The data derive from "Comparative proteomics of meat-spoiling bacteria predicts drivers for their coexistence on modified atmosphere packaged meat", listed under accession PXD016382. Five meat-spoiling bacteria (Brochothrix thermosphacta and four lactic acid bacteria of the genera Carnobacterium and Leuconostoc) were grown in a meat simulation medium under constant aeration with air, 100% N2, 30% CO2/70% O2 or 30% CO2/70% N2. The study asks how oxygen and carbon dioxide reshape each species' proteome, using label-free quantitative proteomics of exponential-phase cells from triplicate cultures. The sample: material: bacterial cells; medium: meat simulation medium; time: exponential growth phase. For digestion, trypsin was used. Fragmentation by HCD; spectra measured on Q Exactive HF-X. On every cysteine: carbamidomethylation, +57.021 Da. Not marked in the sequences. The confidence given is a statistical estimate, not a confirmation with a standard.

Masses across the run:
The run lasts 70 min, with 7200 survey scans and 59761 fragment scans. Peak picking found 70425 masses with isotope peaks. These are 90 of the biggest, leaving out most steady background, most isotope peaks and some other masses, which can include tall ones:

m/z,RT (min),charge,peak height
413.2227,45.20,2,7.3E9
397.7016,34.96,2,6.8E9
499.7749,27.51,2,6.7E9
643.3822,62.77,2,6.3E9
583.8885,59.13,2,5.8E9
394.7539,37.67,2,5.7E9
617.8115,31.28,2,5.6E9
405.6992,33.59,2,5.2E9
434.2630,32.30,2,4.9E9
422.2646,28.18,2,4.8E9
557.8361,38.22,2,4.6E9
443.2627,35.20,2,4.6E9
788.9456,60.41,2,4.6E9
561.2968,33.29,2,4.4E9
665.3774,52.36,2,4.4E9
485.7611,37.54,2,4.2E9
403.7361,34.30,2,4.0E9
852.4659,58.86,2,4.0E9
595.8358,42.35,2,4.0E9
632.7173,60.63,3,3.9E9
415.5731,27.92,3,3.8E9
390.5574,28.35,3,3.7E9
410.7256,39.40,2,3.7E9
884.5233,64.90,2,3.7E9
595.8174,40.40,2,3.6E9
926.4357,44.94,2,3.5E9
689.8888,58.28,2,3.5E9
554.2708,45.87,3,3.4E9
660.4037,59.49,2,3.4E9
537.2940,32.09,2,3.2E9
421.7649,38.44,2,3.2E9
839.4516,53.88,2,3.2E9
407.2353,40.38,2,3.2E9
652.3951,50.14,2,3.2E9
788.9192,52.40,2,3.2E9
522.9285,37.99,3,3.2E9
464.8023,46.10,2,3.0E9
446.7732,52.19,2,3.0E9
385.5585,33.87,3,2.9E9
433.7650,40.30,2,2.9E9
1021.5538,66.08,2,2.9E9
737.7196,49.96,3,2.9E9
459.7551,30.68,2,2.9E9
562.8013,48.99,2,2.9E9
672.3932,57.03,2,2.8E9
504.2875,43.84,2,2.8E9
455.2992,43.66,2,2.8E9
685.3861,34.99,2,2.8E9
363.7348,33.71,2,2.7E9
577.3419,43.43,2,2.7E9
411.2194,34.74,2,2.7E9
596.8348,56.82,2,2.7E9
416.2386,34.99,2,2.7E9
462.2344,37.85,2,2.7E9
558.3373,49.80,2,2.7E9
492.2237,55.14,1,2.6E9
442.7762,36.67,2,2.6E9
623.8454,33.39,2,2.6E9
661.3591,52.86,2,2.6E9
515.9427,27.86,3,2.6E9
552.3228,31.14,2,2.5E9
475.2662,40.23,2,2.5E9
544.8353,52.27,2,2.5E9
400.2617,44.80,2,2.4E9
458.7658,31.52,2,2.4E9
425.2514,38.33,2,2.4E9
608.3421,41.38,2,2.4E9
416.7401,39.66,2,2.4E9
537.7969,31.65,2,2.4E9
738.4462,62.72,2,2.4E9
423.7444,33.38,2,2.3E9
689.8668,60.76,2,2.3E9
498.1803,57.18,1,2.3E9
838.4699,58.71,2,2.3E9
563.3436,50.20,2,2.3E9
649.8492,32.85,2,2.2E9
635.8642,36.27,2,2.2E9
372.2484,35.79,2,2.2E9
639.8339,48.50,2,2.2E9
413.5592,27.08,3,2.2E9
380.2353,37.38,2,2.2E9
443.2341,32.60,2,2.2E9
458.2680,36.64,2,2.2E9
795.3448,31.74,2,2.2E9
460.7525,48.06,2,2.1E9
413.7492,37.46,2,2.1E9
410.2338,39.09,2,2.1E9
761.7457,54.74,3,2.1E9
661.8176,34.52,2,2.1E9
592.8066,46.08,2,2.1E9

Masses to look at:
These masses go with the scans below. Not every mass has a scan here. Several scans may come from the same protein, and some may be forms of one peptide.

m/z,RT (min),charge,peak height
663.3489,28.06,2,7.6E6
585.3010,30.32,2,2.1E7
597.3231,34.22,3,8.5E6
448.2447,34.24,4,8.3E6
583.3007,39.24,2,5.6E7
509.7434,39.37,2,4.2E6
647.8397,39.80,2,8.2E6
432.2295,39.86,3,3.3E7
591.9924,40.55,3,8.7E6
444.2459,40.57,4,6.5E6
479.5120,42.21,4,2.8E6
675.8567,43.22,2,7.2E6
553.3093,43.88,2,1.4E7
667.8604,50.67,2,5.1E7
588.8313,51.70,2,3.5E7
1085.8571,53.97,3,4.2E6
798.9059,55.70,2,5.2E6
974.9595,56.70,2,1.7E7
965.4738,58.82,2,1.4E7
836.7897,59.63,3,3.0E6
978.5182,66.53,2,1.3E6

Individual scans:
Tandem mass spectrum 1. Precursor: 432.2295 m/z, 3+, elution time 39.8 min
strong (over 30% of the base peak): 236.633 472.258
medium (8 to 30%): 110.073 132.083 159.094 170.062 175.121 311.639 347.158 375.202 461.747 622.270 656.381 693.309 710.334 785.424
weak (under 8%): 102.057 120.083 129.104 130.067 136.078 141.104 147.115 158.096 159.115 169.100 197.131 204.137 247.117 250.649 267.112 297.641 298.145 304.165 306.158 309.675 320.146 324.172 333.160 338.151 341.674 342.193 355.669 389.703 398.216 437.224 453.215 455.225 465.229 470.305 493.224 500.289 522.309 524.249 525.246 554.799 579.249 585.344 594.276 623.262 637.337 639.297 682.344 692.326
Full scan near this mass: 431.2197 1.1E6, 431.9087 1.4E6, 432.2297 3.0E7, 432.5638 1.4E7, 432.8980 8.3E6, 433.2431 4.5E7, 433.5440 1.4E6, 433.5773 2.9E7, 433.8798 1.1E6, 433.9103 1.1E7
Interpretation: WSVHEAIPAER
Estimated confidence: confident, 99%
Peak labels: [(472.258, "y4"), (236.633, "y4++"), (159.094, "immonium W"), (175.121, "y1"), (375.202, "y3"), (710.334, "b6"), (110.073, "immonium H"), (461.747, "y8++"), (656.381, "y6"), (785.424, "y7"), (585.344, "y5"), (102.057, "immonium E"), (324.172, "internal SVH"), (267.112, "internal HE"), (355.669, "b6++"), (304.165, "y2"), (554.799, "y10++"), (692.326, "b6-H2O"), (338.151, "internal HEA"), (639.297, "b5"), (682.344, "a6"), (453.215, "internal SVHE"), (298.145, "internal PAE"), (169.100, "internal PA"), (306.158, "internal SVH-H2O"), (141.104, "internal PA-CO"), (158.096, "y1-NH3")]

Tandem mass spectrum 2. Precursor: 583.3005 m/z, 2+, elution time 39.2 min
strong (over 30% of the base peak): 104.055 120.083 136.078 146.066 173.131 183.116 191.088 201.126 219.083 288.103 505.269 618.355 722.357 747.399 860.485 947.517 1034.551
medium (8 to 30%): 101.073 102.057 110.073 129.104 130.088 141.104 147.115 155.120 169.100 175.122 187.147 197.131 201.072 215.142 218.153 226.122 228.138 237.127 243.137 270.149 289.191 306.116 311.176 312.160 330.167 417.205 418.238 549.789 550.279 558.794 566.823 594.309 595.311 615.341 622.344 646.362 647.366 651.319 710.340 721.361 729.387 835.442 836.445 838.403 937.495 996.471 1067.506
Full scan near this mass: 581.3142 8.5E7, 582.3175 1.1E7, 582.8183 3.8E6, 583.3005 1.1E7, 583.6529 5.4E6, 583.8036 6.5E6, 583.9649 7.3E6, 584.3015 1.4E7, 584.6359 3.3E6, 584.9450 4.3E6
Interpretation: MSSLEISEAAK
Estimated confidence: confident, 99%
Peak labels: [(747.399, "y7"), (104.055, "immonium M"), (947.517, "y9"), (191.088, "a2"), (618.355, "y6"), (1034.551, "y10"), (505.269, "y5"), (201.126, "y2-NH3"), (288.103, "b3-H2O"), (219.083, "b2"), (860.485, "y8"), (129.104, "y1-H2O"), (289.191, "y3"), (147.115, "y1"), (218.153, "y2"), (306.116, "b3"), (418.238, "y4"), (729.387, "y7-H2O"), (243.137, "internal LE"), (201.072, "b2-H2O"), (215.142, "internal LE-CO"), (130.088, "y1-NH3"), (102.057, "immonium E"), (417.205, "internal SSLE")]

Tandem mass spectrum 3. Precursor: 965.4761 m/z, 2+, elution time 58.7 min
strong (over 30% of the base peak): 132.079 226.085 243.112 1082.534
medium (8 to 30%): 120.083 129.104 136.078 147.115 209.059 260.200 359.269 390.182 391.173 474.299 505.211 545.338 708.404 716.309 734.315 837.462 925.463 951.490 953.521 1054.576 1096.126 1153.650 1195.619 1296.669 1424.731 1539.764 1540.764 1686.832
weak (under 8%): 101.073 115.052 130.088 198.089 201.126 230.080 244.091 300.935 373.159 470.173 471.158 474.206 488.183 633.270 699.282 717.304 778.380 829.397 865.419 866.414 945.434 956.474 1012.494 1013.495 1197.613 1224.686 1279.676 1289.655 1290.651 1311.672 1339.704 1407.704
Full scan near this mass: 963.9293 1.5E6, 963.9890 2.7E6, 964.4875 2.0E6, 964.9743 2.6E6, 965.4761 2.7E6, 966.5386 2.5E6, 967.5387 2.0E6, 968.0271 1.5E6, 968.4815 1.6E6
Interpretation: NQFDQTIMNEYADVLK via the M+1 peak
Estimated confidence: fairly confident, 90%
Peak labels: [(243.112, "b2"), (1082.534, "y9"), (226.085, "b2-NH3"), (390.182, "b3"), (1195.619, "y10"), (951.490, "y8"), (120.083, "immonium F"), (1296.669, "y11"), (260.200, "y2"), (147.115, "y1"), (708.404, "y6"), (1540.764, "y13 iso1"), (505.211, "b4"), (545.338, "y5"), (1539.764, "y13"), (129.104, "y1-H2O"), (1686.832, "y14"), (474.299, "y4"), (359.269, "y3"), (136.078, "immonium Y"), (1424.731, "y12"), (734.315, "b6"), (716.309, "b6-H2O"), (373.159, "b3-NH3"), (130.088, "y1-NH3"), (1407.704, "y12-NH3"), (488.183, "b4-NH3"), (101.073, "immonium Q"), (633.270, "b5"), (829.397, "b7-H2O")]
Another precursor seems to contribute: VTENM(+15.99)DAVTSFTNLMLK (2+, m/z 965.47): b2 201.126, y8 953.521, y9 1054.576, y10 1153.650, y11 1224.686, y12 1339.704

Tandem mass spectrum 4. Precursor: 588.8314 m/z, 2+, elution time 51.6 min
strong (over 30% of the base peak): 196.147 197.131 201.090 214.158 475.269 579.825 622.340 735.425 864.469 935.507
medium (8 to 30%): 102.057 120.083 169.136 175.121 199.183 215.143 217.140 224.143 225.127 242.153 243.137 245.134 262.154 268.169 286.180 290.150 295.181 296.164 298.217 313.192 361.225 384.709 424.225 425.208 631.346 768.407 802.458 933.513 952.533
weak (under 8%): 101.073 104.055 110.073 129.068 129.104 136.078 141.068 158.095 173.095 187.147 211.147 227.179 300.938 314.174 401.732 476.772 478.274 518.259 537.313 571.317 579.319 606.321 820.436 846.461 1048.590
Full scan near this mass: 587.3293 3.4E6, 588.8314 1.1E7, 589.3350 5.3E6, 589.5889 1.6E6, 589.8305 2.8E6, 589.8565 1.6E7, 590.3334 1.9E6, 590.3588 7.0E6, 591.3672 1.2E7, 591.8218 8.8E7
Interpretation: QLAELFNVSR
Estimated confidence: confident, 99%
Peak labels: [(935.507, "y8"), (579.825, "parent-H2O++"), (622.340, "y5"), (735.425, "y6"), (214.158, "a2"), (201.090, "internal AE"), (864.469, "y7"), (475.269, "y4"), (224.143, "b2-H2O"), (296.164, "b3-NH3"), (175.121, "y1"), (242.153, "b2"), (425.208, "b4-NH3"), (262.154, "y2"), (215.143, "internal EL-CO"), (120.083, "immonium F"), (243.137, "internal EL"), (102.057, "immonium E"), (313.192, "b3"), (424.225, "b4-H2O"), (295.181, "b3-H2O"), (225.127, "b2-NH3"), (361.225, "y3"), (101.073, "a1"), (1048.590, "y9"), (314.174, "internal LAE"), (846.461, "y7-H2O"), (173.095, "internal AE-CO"), (158.095, "y1-NH3"), (537.313, "b5-H2O")]

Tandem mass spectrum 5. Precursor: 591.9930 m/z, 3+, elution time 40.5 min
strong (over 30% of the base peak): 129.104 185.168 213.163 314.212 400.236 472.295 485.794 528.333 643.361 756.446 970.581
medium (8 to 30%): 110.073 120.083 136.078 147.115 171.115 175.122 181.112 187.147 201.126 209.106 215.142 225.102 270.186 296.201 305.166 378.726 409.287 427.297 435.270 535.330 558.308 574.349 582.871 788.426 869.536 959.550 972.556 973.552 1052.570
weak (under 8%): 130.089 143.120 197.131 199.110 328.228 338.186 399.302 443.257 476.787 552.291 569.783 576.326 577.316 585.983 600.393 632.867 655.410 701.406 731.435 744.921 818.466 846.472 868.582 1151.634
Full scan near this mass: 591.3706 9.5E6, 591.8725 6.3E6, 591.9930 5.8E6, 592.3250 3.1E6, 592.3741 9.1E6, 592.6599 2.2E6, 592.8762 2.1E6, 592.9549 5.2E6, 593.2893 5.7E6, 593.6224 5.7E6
Interpretation: TPSSHIVSFSMKPVTR
Estimated confidence: fairly confident, 90%
Peak labels: [(472.295, "y4"), (558.308, "y15+++"), (175.122, "y1"), (171.115, "a2"), (110.073, "immonium H"), (120.083, "immonium F"), (788.426, "y14++"), (1052.570, "y9"), (818.466, "y7"), (731.435, "y6"), (600.393, "y5"), (199.110, "b2"), (632.867, "y11++"), (1151.634, "y10"), (744.921, "y13++"), (585.983, "parent-H2O+++"), (576.326, "y10++")]

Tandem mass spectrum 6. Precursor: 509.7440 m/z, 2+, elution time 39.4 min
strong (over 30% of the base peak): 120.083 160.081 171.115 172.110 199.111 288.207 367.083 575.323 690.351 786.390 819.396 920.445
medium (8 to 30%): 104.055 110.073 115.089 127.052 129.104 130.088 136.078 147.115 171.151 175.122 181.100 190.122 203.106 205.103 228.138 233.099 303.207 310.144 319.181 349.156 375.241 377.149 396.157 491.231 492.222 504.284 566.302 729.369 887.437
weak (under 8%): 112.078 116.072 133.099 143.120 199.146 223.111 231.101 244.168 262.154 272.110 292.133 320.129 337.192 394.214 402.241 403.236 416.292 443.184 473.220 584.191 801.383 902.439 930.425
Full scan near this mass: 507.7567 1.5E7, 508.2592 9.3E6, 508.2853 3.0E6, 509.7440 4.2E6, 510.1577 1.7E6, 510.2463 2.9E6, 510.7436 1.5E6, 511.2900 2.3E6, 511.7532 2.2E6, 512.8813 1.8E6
Interpretation: MTGYYDIR
Estimated confidence: confident, 99%
Peak labels: [(288.207, "y2"), (786.390, "y6"), (887.437, "y7"), (205.103, "a2"), (104.055, "immonium M"), (136.078, "immonium Y"), (175.122, "y1"), (566.302, "y4"), (233.099, "b2"), (729.369, "y5"), (403.236, "y3"), (272.110, "b3-H2O")]

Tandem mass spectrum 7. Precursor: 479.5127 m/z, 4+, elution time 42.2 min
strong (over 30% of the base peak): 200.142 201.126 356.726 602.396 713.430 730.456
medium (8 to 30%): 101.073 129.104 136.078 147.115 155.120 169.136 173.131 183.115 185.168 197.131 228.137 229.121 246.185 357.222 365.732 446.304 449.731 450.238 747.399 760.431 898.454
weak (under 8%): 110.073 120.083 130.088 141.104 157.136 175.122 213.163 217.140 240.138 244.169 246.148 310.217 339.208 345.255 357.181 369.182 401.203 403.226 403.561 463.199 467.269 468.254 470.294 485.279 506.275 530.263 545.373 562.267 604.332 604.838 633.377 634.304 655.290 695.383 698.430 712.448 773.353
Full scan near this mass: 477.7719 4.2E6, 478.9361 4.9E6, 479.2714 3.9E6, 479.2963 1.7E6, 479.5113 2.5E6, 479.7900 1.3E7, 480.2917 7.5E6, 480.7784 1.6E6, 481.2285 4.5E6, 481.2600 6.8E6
Interpretation: EVDHVLQTSHAPEALLR
Estimated confidence: tentative, 60%
Peak labels: [(201.126, "a2"), (229.121, "b2"), (698.430, "y6"), (110.073, "immonium H"), (175.122, "y1"), (562.267, "b5-H2O"), (463.199, "b4-H2O")]

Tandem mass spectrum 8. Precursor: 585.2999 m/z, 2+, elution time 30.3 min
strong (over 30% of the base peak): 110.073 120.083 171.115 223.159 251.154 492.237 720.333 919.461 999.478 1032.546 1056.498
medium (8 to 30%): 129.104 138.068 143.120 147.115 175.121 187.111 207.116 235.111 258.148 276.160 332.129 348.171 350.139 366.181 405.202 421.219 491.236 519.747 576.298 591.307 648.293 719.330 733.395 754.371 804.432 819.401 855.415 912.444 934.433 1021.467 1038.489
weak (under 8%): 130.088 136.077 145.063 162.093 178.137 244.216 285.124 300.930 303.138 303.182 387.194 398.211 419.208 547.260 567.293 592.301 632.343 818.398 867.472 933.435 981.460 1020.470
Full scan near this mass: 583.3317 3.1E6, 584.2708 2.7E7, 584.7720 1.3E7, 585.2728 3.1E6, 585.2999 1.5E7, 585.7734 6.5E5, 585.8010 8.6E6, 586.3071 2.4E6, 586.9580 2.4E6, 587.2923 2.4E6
Interpretation: IGSGTYVSEEK
Estimated confidence: fairly confident, 90%
Peak labels: [(1056.498, "y10"), (171.115, "b2"), (999.478, "y9"), (492.237, "y4"), (754.371, "y6"), (591.307, "y5"), (912.444, "y8"), (258.148, "b3"), (276.160, "y2"), (1038.489, "y10-H2O"), (491.236, "y9-H2O++"), (147.115, "y1"), (519.747, "y10-H2O++"), (855.415, "y7"), (129.104, "y1-H2O"), (143.120, "a2"), (405.202, "y3"), (387.194, "y3-H2O"), (981.460, "y9-H2O"), (130.088, "y1-NH3"), (419.208, "y7-H2O++"), (136.077, "immonium Y"), (398.211, "b5-H2O")]
Another precursor seems to contribute: FSDVAGADEEK (2+, m/z 584.27): b2 235.111, b3 350.139, y6 648.293, y7 719.330, y8 818.398, y9 933.435

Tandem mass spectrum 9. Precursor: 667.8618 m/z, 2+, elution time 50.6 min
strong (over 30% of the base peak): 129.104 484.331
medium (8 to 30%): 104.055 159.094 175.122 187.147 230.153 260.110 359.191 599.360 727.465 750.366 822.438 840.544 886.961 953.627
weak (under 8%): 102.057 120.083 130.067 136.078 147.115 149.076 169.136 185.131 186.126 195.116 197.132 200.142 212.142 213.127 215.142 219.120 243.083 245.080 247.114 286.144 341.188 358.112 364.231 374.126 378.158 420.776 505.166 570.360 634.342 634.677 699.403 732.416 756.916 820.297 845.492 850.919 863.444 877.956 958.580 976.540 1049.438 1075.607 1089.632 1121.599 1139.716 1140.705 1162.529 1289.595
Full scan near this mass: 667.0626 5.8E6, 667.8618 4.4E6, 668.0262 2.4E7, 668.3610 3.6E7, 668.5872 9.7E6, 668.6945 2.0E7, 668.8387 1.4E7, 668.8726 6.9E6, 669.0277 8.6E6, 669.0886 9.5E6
Interpretation: MQVLLGSMNVSR
Estimated confidence: fairly confident, 90%
Peak labels: [(260.110, "b2"), (750.366, "y7"), (175.122, "y1"), (104.055, "immonium M"), (976.540, "y9"), (1075.607, "y10"), (243.083, "b2-NH3")]
Another precursor seems to contribute: TKEMDEEWLLKDPIVR (3+, m/z 668.03): b2 230.153, y4 484.331, y5 599.360, y7 840.544, y8 953.627, b8 1049.438, y9 1139.716, b9 1162.529

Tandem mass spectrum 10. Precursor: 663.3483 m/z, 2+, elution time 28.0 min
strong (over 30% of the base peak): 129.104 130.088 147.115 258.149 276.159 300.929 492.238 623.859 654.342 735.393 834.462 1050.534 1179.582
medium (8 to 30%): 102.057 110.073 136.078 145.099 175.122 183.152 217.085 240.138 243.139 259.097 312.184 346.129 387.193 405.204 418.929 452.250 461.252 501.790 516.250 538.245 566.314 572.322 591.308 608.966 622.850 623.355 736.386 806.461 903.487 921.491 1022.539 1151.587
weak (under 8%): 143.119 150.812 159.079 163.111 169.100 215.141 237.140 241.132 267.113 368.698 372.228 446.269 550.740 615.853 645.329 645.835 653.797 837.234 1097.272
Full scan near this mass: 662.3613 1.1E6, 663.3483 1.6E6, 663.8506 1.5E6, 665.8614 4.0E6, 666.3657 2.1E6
Compared with scan 8, the neutral mass is about 156.10 Da heavier. The peaks in common include that scan's y1, y2, y3, y4 and y5.
Interpretation: RIGSGTYVSEEK
Estimated confidence: confident, 99%
Peak labels: [(147.115, "y1"), (129.104, "y1-H2O"), (276.159, "y2"), (1050.534, "b10"), (1179.582, "b11"), (834.462, "b8"), (258.149, "y2-H2O"), (735.393, "b7"), (654.342, "parent-H2O++"), (130.088, "y1-NH3"), (492.238, "y4"), (102.057, "immonium E"), (1022.539, "a10"), (806.461, "a8"), (387.193, "y3-H2O"), (921.491, "b9"), (217.085, "internal SE"), (136.078, "immonium Y"), (572.322, "b6"), (1151.587, "a11"), (591.308, "y5"), (405.204, "y3"), (346.129, "internal SEE"), (461.252, "b9++"), (903.487, "b9-H2O"), (452.250, "b9-H2O++"), (259.097, "internal EE"), (159.079, "internal GT")]

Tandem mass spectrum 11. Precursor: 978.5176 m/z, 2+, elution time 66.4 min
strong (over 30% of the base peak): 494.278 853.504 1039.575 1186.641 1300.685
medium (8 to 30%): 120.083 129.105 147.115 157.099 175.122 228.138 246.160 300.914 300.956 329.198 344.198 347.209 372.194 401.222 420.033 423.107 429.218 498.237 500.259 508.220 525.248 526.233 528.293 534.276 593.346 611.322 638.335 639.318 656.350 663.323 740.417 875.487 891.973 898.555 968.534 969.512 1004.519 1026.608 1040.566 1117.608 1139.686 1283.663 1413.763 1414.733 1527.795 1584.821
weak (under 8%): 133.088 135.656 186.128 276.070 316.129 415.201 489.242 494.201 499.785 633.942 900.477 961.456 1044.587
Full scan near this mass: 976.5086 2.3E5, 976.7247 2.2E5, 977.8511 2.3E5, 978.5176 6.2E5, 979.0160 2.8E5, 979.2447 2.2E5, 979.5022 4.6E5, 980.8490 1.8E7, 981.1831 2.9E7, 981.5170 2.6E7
Interpretation: GVAGSGNINFADLFVFTAR
Estimated confidence: confident, 99%
Peak labels: [(1300.685, "y11"), (1039.575, "y9"), (1186.641, "y10"), (494.278, "y4"), (853.504, "y7"), (740.417, "y6"), (968.534, "y8"), (120.083, "immonium F"), (175.122, "y1"), (593.346, "y5"), (347.209, "y3"), (1413.763, "y12"), (969.512, "parent-H2O++"), (129.105, "a2"), (526.233, "b7-NH3"), (1584.821, "y14"), (157.099, "b2"), (638.335, "b8-H2O"), (329.198, "y3-H2O"), (1283.663, "y11-NH3"), (639.318, "b8-NH3"), (656.350, "b8"), (1527.795, "y13"), (372.194, "b5"), (228.138, "b3"), (344.198, "a5"), (246.160, "y2"), (891.973, "y17-NH3++"), (525.248, "b7-H2O"), (429.218, "b6"), (401.222, "a6"), (316.129, "internal GSGN"), (900.477, "y17++")]

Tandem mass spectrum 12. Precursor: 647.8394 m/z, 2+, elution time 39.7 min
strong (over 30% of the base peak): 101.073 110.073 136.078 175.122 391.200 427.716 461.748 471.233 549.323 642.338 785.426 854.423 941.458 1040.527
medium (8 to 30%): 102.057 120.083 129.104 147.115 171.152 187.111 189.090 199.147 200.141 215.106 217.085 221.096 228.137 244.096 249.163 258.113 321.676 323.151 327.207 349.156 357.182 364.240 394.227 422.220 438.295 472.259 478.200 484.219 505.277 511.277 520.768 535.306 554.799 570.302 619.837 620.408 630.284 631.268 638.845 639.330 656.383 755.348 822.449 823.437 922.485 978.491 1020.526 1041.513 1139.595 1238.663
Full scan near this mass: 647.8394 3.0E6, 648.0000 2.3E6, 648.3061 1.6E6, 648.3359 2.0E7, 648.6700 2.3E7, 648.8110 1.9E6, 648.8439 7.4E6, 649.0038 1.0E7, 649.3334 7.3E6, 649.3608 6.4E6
Same neutral mass as scan 1, at another charge and at about the same time. Shared peaks include scan 1's y1, y4, y6, y7, y8++ and y10++.
Interpretation: WSVHEAIPAER
Estimated confidence: confident, 99%
Peak labels: [(175.122, "y1"), (461.748, "y8++"), (785.426, "y7"), (110.073, "immonium H"), (656.383, "y6"), (472.259, "y4"), (639.330, "parent-NH3++"), (922.485, "y8"), (554.799, "y10++"), (102.057, "immonium E")]

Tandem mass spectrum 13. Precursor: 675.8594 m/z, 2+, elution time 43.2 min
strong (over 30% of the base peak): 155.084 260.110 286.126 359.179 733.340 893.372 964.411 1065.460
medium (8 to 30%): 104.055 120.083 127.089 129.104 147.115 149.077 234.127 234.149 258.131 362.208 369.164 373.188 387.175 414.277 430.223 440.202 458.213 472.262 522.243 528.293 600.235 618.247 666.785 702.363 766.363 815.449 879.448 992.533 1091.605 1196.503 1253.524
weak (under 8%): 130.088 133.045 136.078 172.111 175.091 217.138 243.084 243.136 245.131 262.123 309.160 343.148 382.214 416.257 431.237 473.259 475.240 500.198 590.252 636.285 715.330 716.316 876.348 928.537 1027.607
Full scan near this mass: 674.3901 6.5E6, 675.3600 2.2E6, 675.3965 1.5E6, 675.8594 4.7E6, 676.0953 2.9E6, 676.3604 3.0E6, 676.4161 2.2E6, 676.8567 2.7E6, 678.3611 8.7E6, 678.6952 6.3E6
Against scan 9, this peptide measures about 16.00 Da heavier. Shared peaks include that scan's b2. Moved by the same mass: scan 9's y7 to 766.363, y9 to 992.533, y10 to 1091.605.
Interpretation: MQVLLGSM(+15.99)NVSR
Estimated confidence: fairly confident, 90%
Peak labels: [(260.110, "b2"), (359.179, "b3"), (104.055, "immonium M"), (766.363, "y7"), (879.448, "y8"), (992.533, "y9"), (702.363, "y7-CH4SO"), (1091.605, "y10"), (472.262, "b4"), (815.449, "y8-CH4SO"), (928.537, "y9-CH4SO"), (1027.607, "y10-CH4SO"), (243.084, "b2-NH3")]

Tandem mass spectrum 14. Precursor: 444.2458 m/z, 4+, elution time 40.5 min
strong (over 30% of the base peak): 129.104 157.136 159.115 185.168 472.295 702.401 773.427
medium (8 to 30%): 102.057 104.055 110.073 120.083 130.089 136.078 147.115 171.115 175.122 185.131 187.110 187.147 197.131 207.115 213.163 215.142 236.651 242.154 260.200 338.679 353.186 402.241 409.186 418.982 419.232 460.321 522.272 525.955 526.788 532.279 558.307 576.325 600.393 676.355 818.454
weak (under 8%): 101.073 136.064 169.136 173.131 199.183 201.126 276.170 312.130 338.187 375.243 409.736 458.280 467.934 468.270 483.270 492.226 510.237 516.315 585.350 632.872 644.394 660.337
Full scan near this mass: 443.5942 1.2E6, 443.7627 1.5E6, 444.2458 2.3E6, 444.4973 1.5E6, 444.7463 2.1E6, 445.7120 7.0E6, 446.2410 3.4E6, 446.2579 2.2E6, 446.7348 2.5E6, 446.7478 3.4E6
Same neutral mass as scan 5, in a different charge state and at about the same time. Recurring here: scan 5's y1, y4, y5, y10++, y11++ and y15+++.
Interpretation: TPSSHIVSFSMKPVTR
Estimated confidence: confident, 99%
Peak labels: [(472.295, "y4"), (236.651, "y4++"), (120.083, "immonium F"), (526.788, "y9++"), (576.325, "y10++"), (104.055, "immonium M"), (558.307, "y15+++"), (175.122, "y1"), (171.115, "a2"), (409.186, "internal PSSH"), (600.393, "y5"), (525.955, "y14+++"), (418.982, "y15++++"), (110.073, "immonium H"), (419.232, "y15++++ iso1"), (522.272, "b10++"), (375.243, "y3"), (510.237, "b5"), (409.736, "y7++"), (468.270, "y12+++ iso1"), (276.170, "y2"), (492.226, "b5-H2O"), (467.934, "y12+++"), (632.872, "y11++"), (483.270, "y8++"), (338.187, "internal SHI")]

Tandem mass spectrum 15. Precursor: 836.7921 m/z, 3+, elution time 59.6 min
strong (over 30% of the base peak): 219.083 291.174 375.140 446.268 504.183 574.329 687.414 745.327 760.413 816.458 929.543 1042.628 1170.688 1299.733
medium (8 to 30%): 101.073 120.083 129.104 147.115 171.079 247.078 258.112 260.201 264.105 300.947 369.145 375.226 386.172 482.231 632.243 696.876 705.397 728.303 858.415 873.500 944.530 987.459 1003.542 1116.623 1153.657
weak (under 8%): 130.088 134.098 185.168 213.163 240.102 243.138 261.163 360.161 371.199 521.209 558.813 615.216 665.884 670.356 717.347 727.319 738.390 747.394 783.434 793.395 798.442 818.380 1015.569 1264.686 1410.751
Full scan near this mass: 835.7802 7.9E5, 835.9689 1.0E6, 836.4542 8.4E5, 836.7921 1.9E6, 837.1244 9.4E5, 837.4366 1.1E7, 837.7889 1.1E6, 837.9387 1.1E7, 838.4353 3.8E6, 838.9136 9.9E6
Interpretation: IRYGDSTPILFETAAIPMNIASK
Estimated confidence: fairly confident, 90%
Peak labels: [(760.413, "y7"), (1116.623, "b10"), (120.083, "immonium F"), (944.530, "y9"), (147.115, "y1"), (1003.542, "b9"), (873.500, "y8"), (129.104, "y1-H2O"), (696.876, "y13++"), (1015.569, "y10"), (793.395, "b7"), (130.088, "y1-NH3"), (558.813, "b10++"), (738.390, "b13-H2O++"), (747.394, "b13++")]
Another precursor seems to contribute: DMQEQLIELQADLK (2+, m/z 837.44): b2 247.078, y2 260.201, b3 375.140, y3 375.226, y4 446.268, b4 504.183, y5 574.329, b5 632.243, y6 687.414, b6 745.327, y7 816.458, b7 858.415, y8 929.543, b8 987.459, y9 1042.628, y10 1170.688, y11 1299.733

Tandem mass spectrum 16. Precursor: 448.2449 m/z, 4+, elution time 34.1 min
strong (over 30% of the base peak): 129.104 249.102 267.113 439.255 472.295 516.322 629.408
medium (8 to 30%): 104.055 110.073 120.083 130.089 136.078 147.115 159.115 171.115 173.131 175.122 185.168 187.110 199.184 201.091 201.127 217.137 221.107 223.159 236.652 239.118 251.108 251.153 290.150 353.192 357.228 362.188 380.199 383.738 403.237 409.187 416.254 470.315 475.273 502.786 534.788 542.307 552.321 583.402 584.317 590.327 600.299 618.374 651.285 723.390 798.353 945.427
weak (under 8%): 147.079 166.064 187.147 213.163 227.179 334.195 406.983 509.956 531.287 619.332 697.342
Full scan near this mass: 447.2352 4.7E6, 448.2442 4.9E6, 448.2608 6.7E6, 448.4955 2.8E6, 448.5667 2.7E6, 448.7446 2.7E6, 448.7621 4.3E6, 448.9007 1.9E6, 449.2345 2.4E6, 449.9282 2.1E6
Relative to scan 5, the neutral mass is about 15.99 Da heavier. The peaks in common include that scan's y1 and y4. Moved by the same mass, divided by the ion's charge: that scan's y10++ to 584.317.
Interpretation: TPSSHIVSFSM(+15.99)KPVTR
Estimated confidence: fairly confident, 90%
Peak labels: [(472.295, "y4"), (110.073, "immonium H"), (120.083, "immonium F"), (175.122, "y1"), (534.788, "y9++"), (552.321, "y10-CH4SO++"), (502.786, "y9-CH4SO++"), (357.228, "y3-H2O"), (171.115, "a2"), (104.055, "immonium M"), (236.652, "y4++"), (584.317, "y10++"), (531.287, "y14+++")]

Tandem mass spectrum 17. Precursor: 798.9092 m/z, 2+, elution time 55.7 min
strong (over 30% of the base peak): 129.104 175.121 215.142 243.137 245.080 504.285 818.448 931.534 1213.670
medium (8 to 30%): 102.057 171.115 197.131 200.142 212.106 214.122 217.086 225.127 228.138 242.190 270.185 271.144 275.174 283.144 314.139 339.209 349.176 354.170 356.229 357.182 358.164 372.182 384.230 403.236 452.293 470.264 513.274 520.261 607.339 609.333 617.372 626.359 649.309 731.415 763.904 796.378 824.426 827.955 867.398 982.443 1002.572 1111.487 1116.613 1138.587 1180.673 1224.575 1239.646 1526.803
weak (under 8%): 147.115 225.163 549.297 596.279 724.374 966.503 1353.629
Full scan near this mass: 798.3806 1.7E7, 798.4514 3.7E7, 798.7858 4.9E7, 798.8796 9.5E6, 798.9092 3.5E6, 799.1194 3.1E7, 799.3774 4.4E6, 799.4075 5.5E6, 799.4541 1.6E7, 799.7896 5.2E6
Interpretation: DELTNSLFQTVSDK
Estimated confidence: fairly confident, 90%
Peak labels: [(129.104, "y1-H2O"), (245.080, "b2"), (102.057, "immonium E"), (824.426, "y7"), (349.176, "y3"), (217.086, "a2"), (1138.587, "y10"), (1239.646, "y11"), (358.164, "b3"), (147.115, "y1"), (549.297, "y5")]
Another precursor seems to contribute: IGVNLELKPTDPNALSNITLDR (3+, m/z 798.45): b2 171.115, y1 175.121, b3 270.185, b4 384.230, y3 403.236, y4 504.285, y5 617.372, b6 626.359, y6 731.415, y7 818.448, y8 931.534, y9 1002.572, y10 1116.613, b11 1180.673, y11 1213.670, y14 1526.803

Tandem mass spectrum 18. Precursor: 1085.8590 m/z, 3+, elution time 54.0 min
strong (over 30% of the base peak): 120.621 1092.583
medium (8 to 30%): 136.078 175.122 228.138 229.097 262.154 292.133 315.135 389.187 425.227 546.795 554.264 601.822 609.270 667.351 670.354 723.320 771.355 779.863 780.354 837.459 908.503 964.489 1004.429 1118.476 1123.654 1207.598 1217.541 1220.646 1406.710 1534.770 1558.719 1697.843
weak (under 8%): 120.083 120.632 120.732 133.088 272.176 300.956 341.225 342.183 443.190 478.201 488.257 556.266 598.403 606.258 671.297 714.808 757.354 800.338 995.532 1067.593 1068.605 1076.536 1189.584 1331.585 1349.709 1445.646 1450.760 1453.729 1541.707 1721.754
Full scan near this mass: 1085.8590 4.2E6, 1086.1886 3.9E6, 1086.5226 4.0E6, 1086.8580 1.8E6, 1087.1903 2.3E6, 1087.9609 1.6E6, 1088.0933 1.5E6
Interpretation: HTGM(+15.99)LDEGFNVNNIYQGEQPSAGLLEYSR
Estimated confidence: confident, 99%
Peak labels: [(1092.583, "y10"), (1406.710, "y13"), (779.863, "b14++"), (723.320, "b13++"), (837.459, "y7"), (546.795, "y10++"), (554.264, "y4"), (1220.646, "y11"), (1217.541, "b11"), (292.133, "internal YQ"), (667.351, "y5"), (1558.719, "b14"), (1004.429, "b9"), (228.138, "internal NI"), (1118.476, "b10"), (136.078, "immonium Y"), (1697.843, "y15"), (908.503, "y8"), (175.122, "y1"), (262.154, "y2"), (609.270, "b11++"), (315.135, "internal QGE"), (229.097, "internal NN"), (771.355, "b14-NH3++"), (1534.770, "y14"), (601.822, "y11-H2O++"), (714.808, "b13-NH3++"), (800.338, "b7"), (342.183, "internal NNI"), (995.532, "y9"), (671.297, "b6"), (120.083, "immonium F"), (478.201, "internal YQGE"), (1331.585, "b12"), (556.266, "b5")]

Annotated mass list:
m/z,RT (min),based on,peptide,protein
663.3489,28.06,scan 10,RIGSGTYVSEEK,GntR family transcriptional regulator (A0A1D2KX73)
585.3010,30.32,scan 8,IGSGTYVSEEK,GntR family transcriptional regulator (A0A1D2KX73)
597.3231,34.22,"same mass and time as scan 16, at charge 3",TPSSHIVSFSM(+15.99)KPVTR,GntR family transcriptional regulator (A0A1D2KX73)
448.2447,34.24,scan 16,TPSSHIVSFSM(+15.99)KPVTR,GntR family transcriptional regulator (A0A1D2KX73)
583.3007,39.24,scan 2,MSSLEISEAAK,Aldo/keto reductase (A0A1D2KM98)
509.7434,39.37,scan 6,MTGYYDIR,MurR/RpiR family transcriptional regulator (A0A1D2LF25)
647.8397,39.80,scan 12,WSVHEAIPAER,GntR family transcriptional regulator (A0A1D2KX73)
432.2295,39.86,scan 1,WSVHEAIPAER,GntR family transcriptional regulator (A0A1D2KX73)
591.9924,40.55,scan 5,TPSSHIVSFSMKPVTR,GntR family transcriptional regulator (A0A1D2KX73)
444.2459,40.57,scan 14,TPSSHIVSFSMKPVTR,GntR family transcriptional regulator (A0A1D2KX73)
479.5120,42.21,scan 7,EVDHVLQTSHAPEALLR (uncertain),"MurR/RpiR family transcriptional regulator (A0A1D2LF25), if the peptide is right"
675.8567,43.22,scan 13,MQVLLGSM(+15.99)NVSR,Aldo/keto reductase (A0A1D2KM98)
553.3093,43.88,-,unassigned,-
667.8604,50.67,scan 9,MQVLLGSMNVSR,Aldo/keto reductase (A0A1D2KM98)
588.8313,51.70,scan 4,QLAELFNVSR,GntR family transcriptional regulator (A0A1D2KX73)
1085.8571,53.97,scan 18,HTGM(+15.99)LDEGFNVNNIYQGEQPSAGLLEYSR,Aldo/keto reductase (A0A1D2KM98)
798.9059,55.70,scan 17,DELTNSLFQTVSDK,GntR family transcriptional regulator (A0A1D2KX73)
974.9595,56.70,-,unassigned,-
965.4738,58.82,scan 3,NQFDQTIMNEYADVLK via the M+1 peak,iolD
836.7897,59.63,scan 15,IRYGDSTPILFETAAIPMNIASK,GntR family transcriptional regulator (A0A1D2KX73)
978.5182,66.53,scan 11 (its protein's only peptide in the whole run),GVAGSGNINFADLFVFTAR,Class Ib ribonucleoside-diphosphate reductase assembly flavoprotein NrdI (A0A1D2K882) (rests on one peptide)

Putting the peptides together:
- Scans 1, 4, 5, 8, 10, 12, 14, 15, 16 and 17: 7 peptides of GntR family transcriptional regulator (BTBSAS_10168, A0A1D2KX73). These scans cover residues 27-47, 66-77, 98-113, 133-155 and 159-172 of its 241 residues.
- Scans 2, 9, 13 and 18: 3 peptides of Aldo/keto reductase (CNY62_04575, A0A1D2KM98). These scans cover residues 23-33, 176-204 and 264-275 of its 304 residues.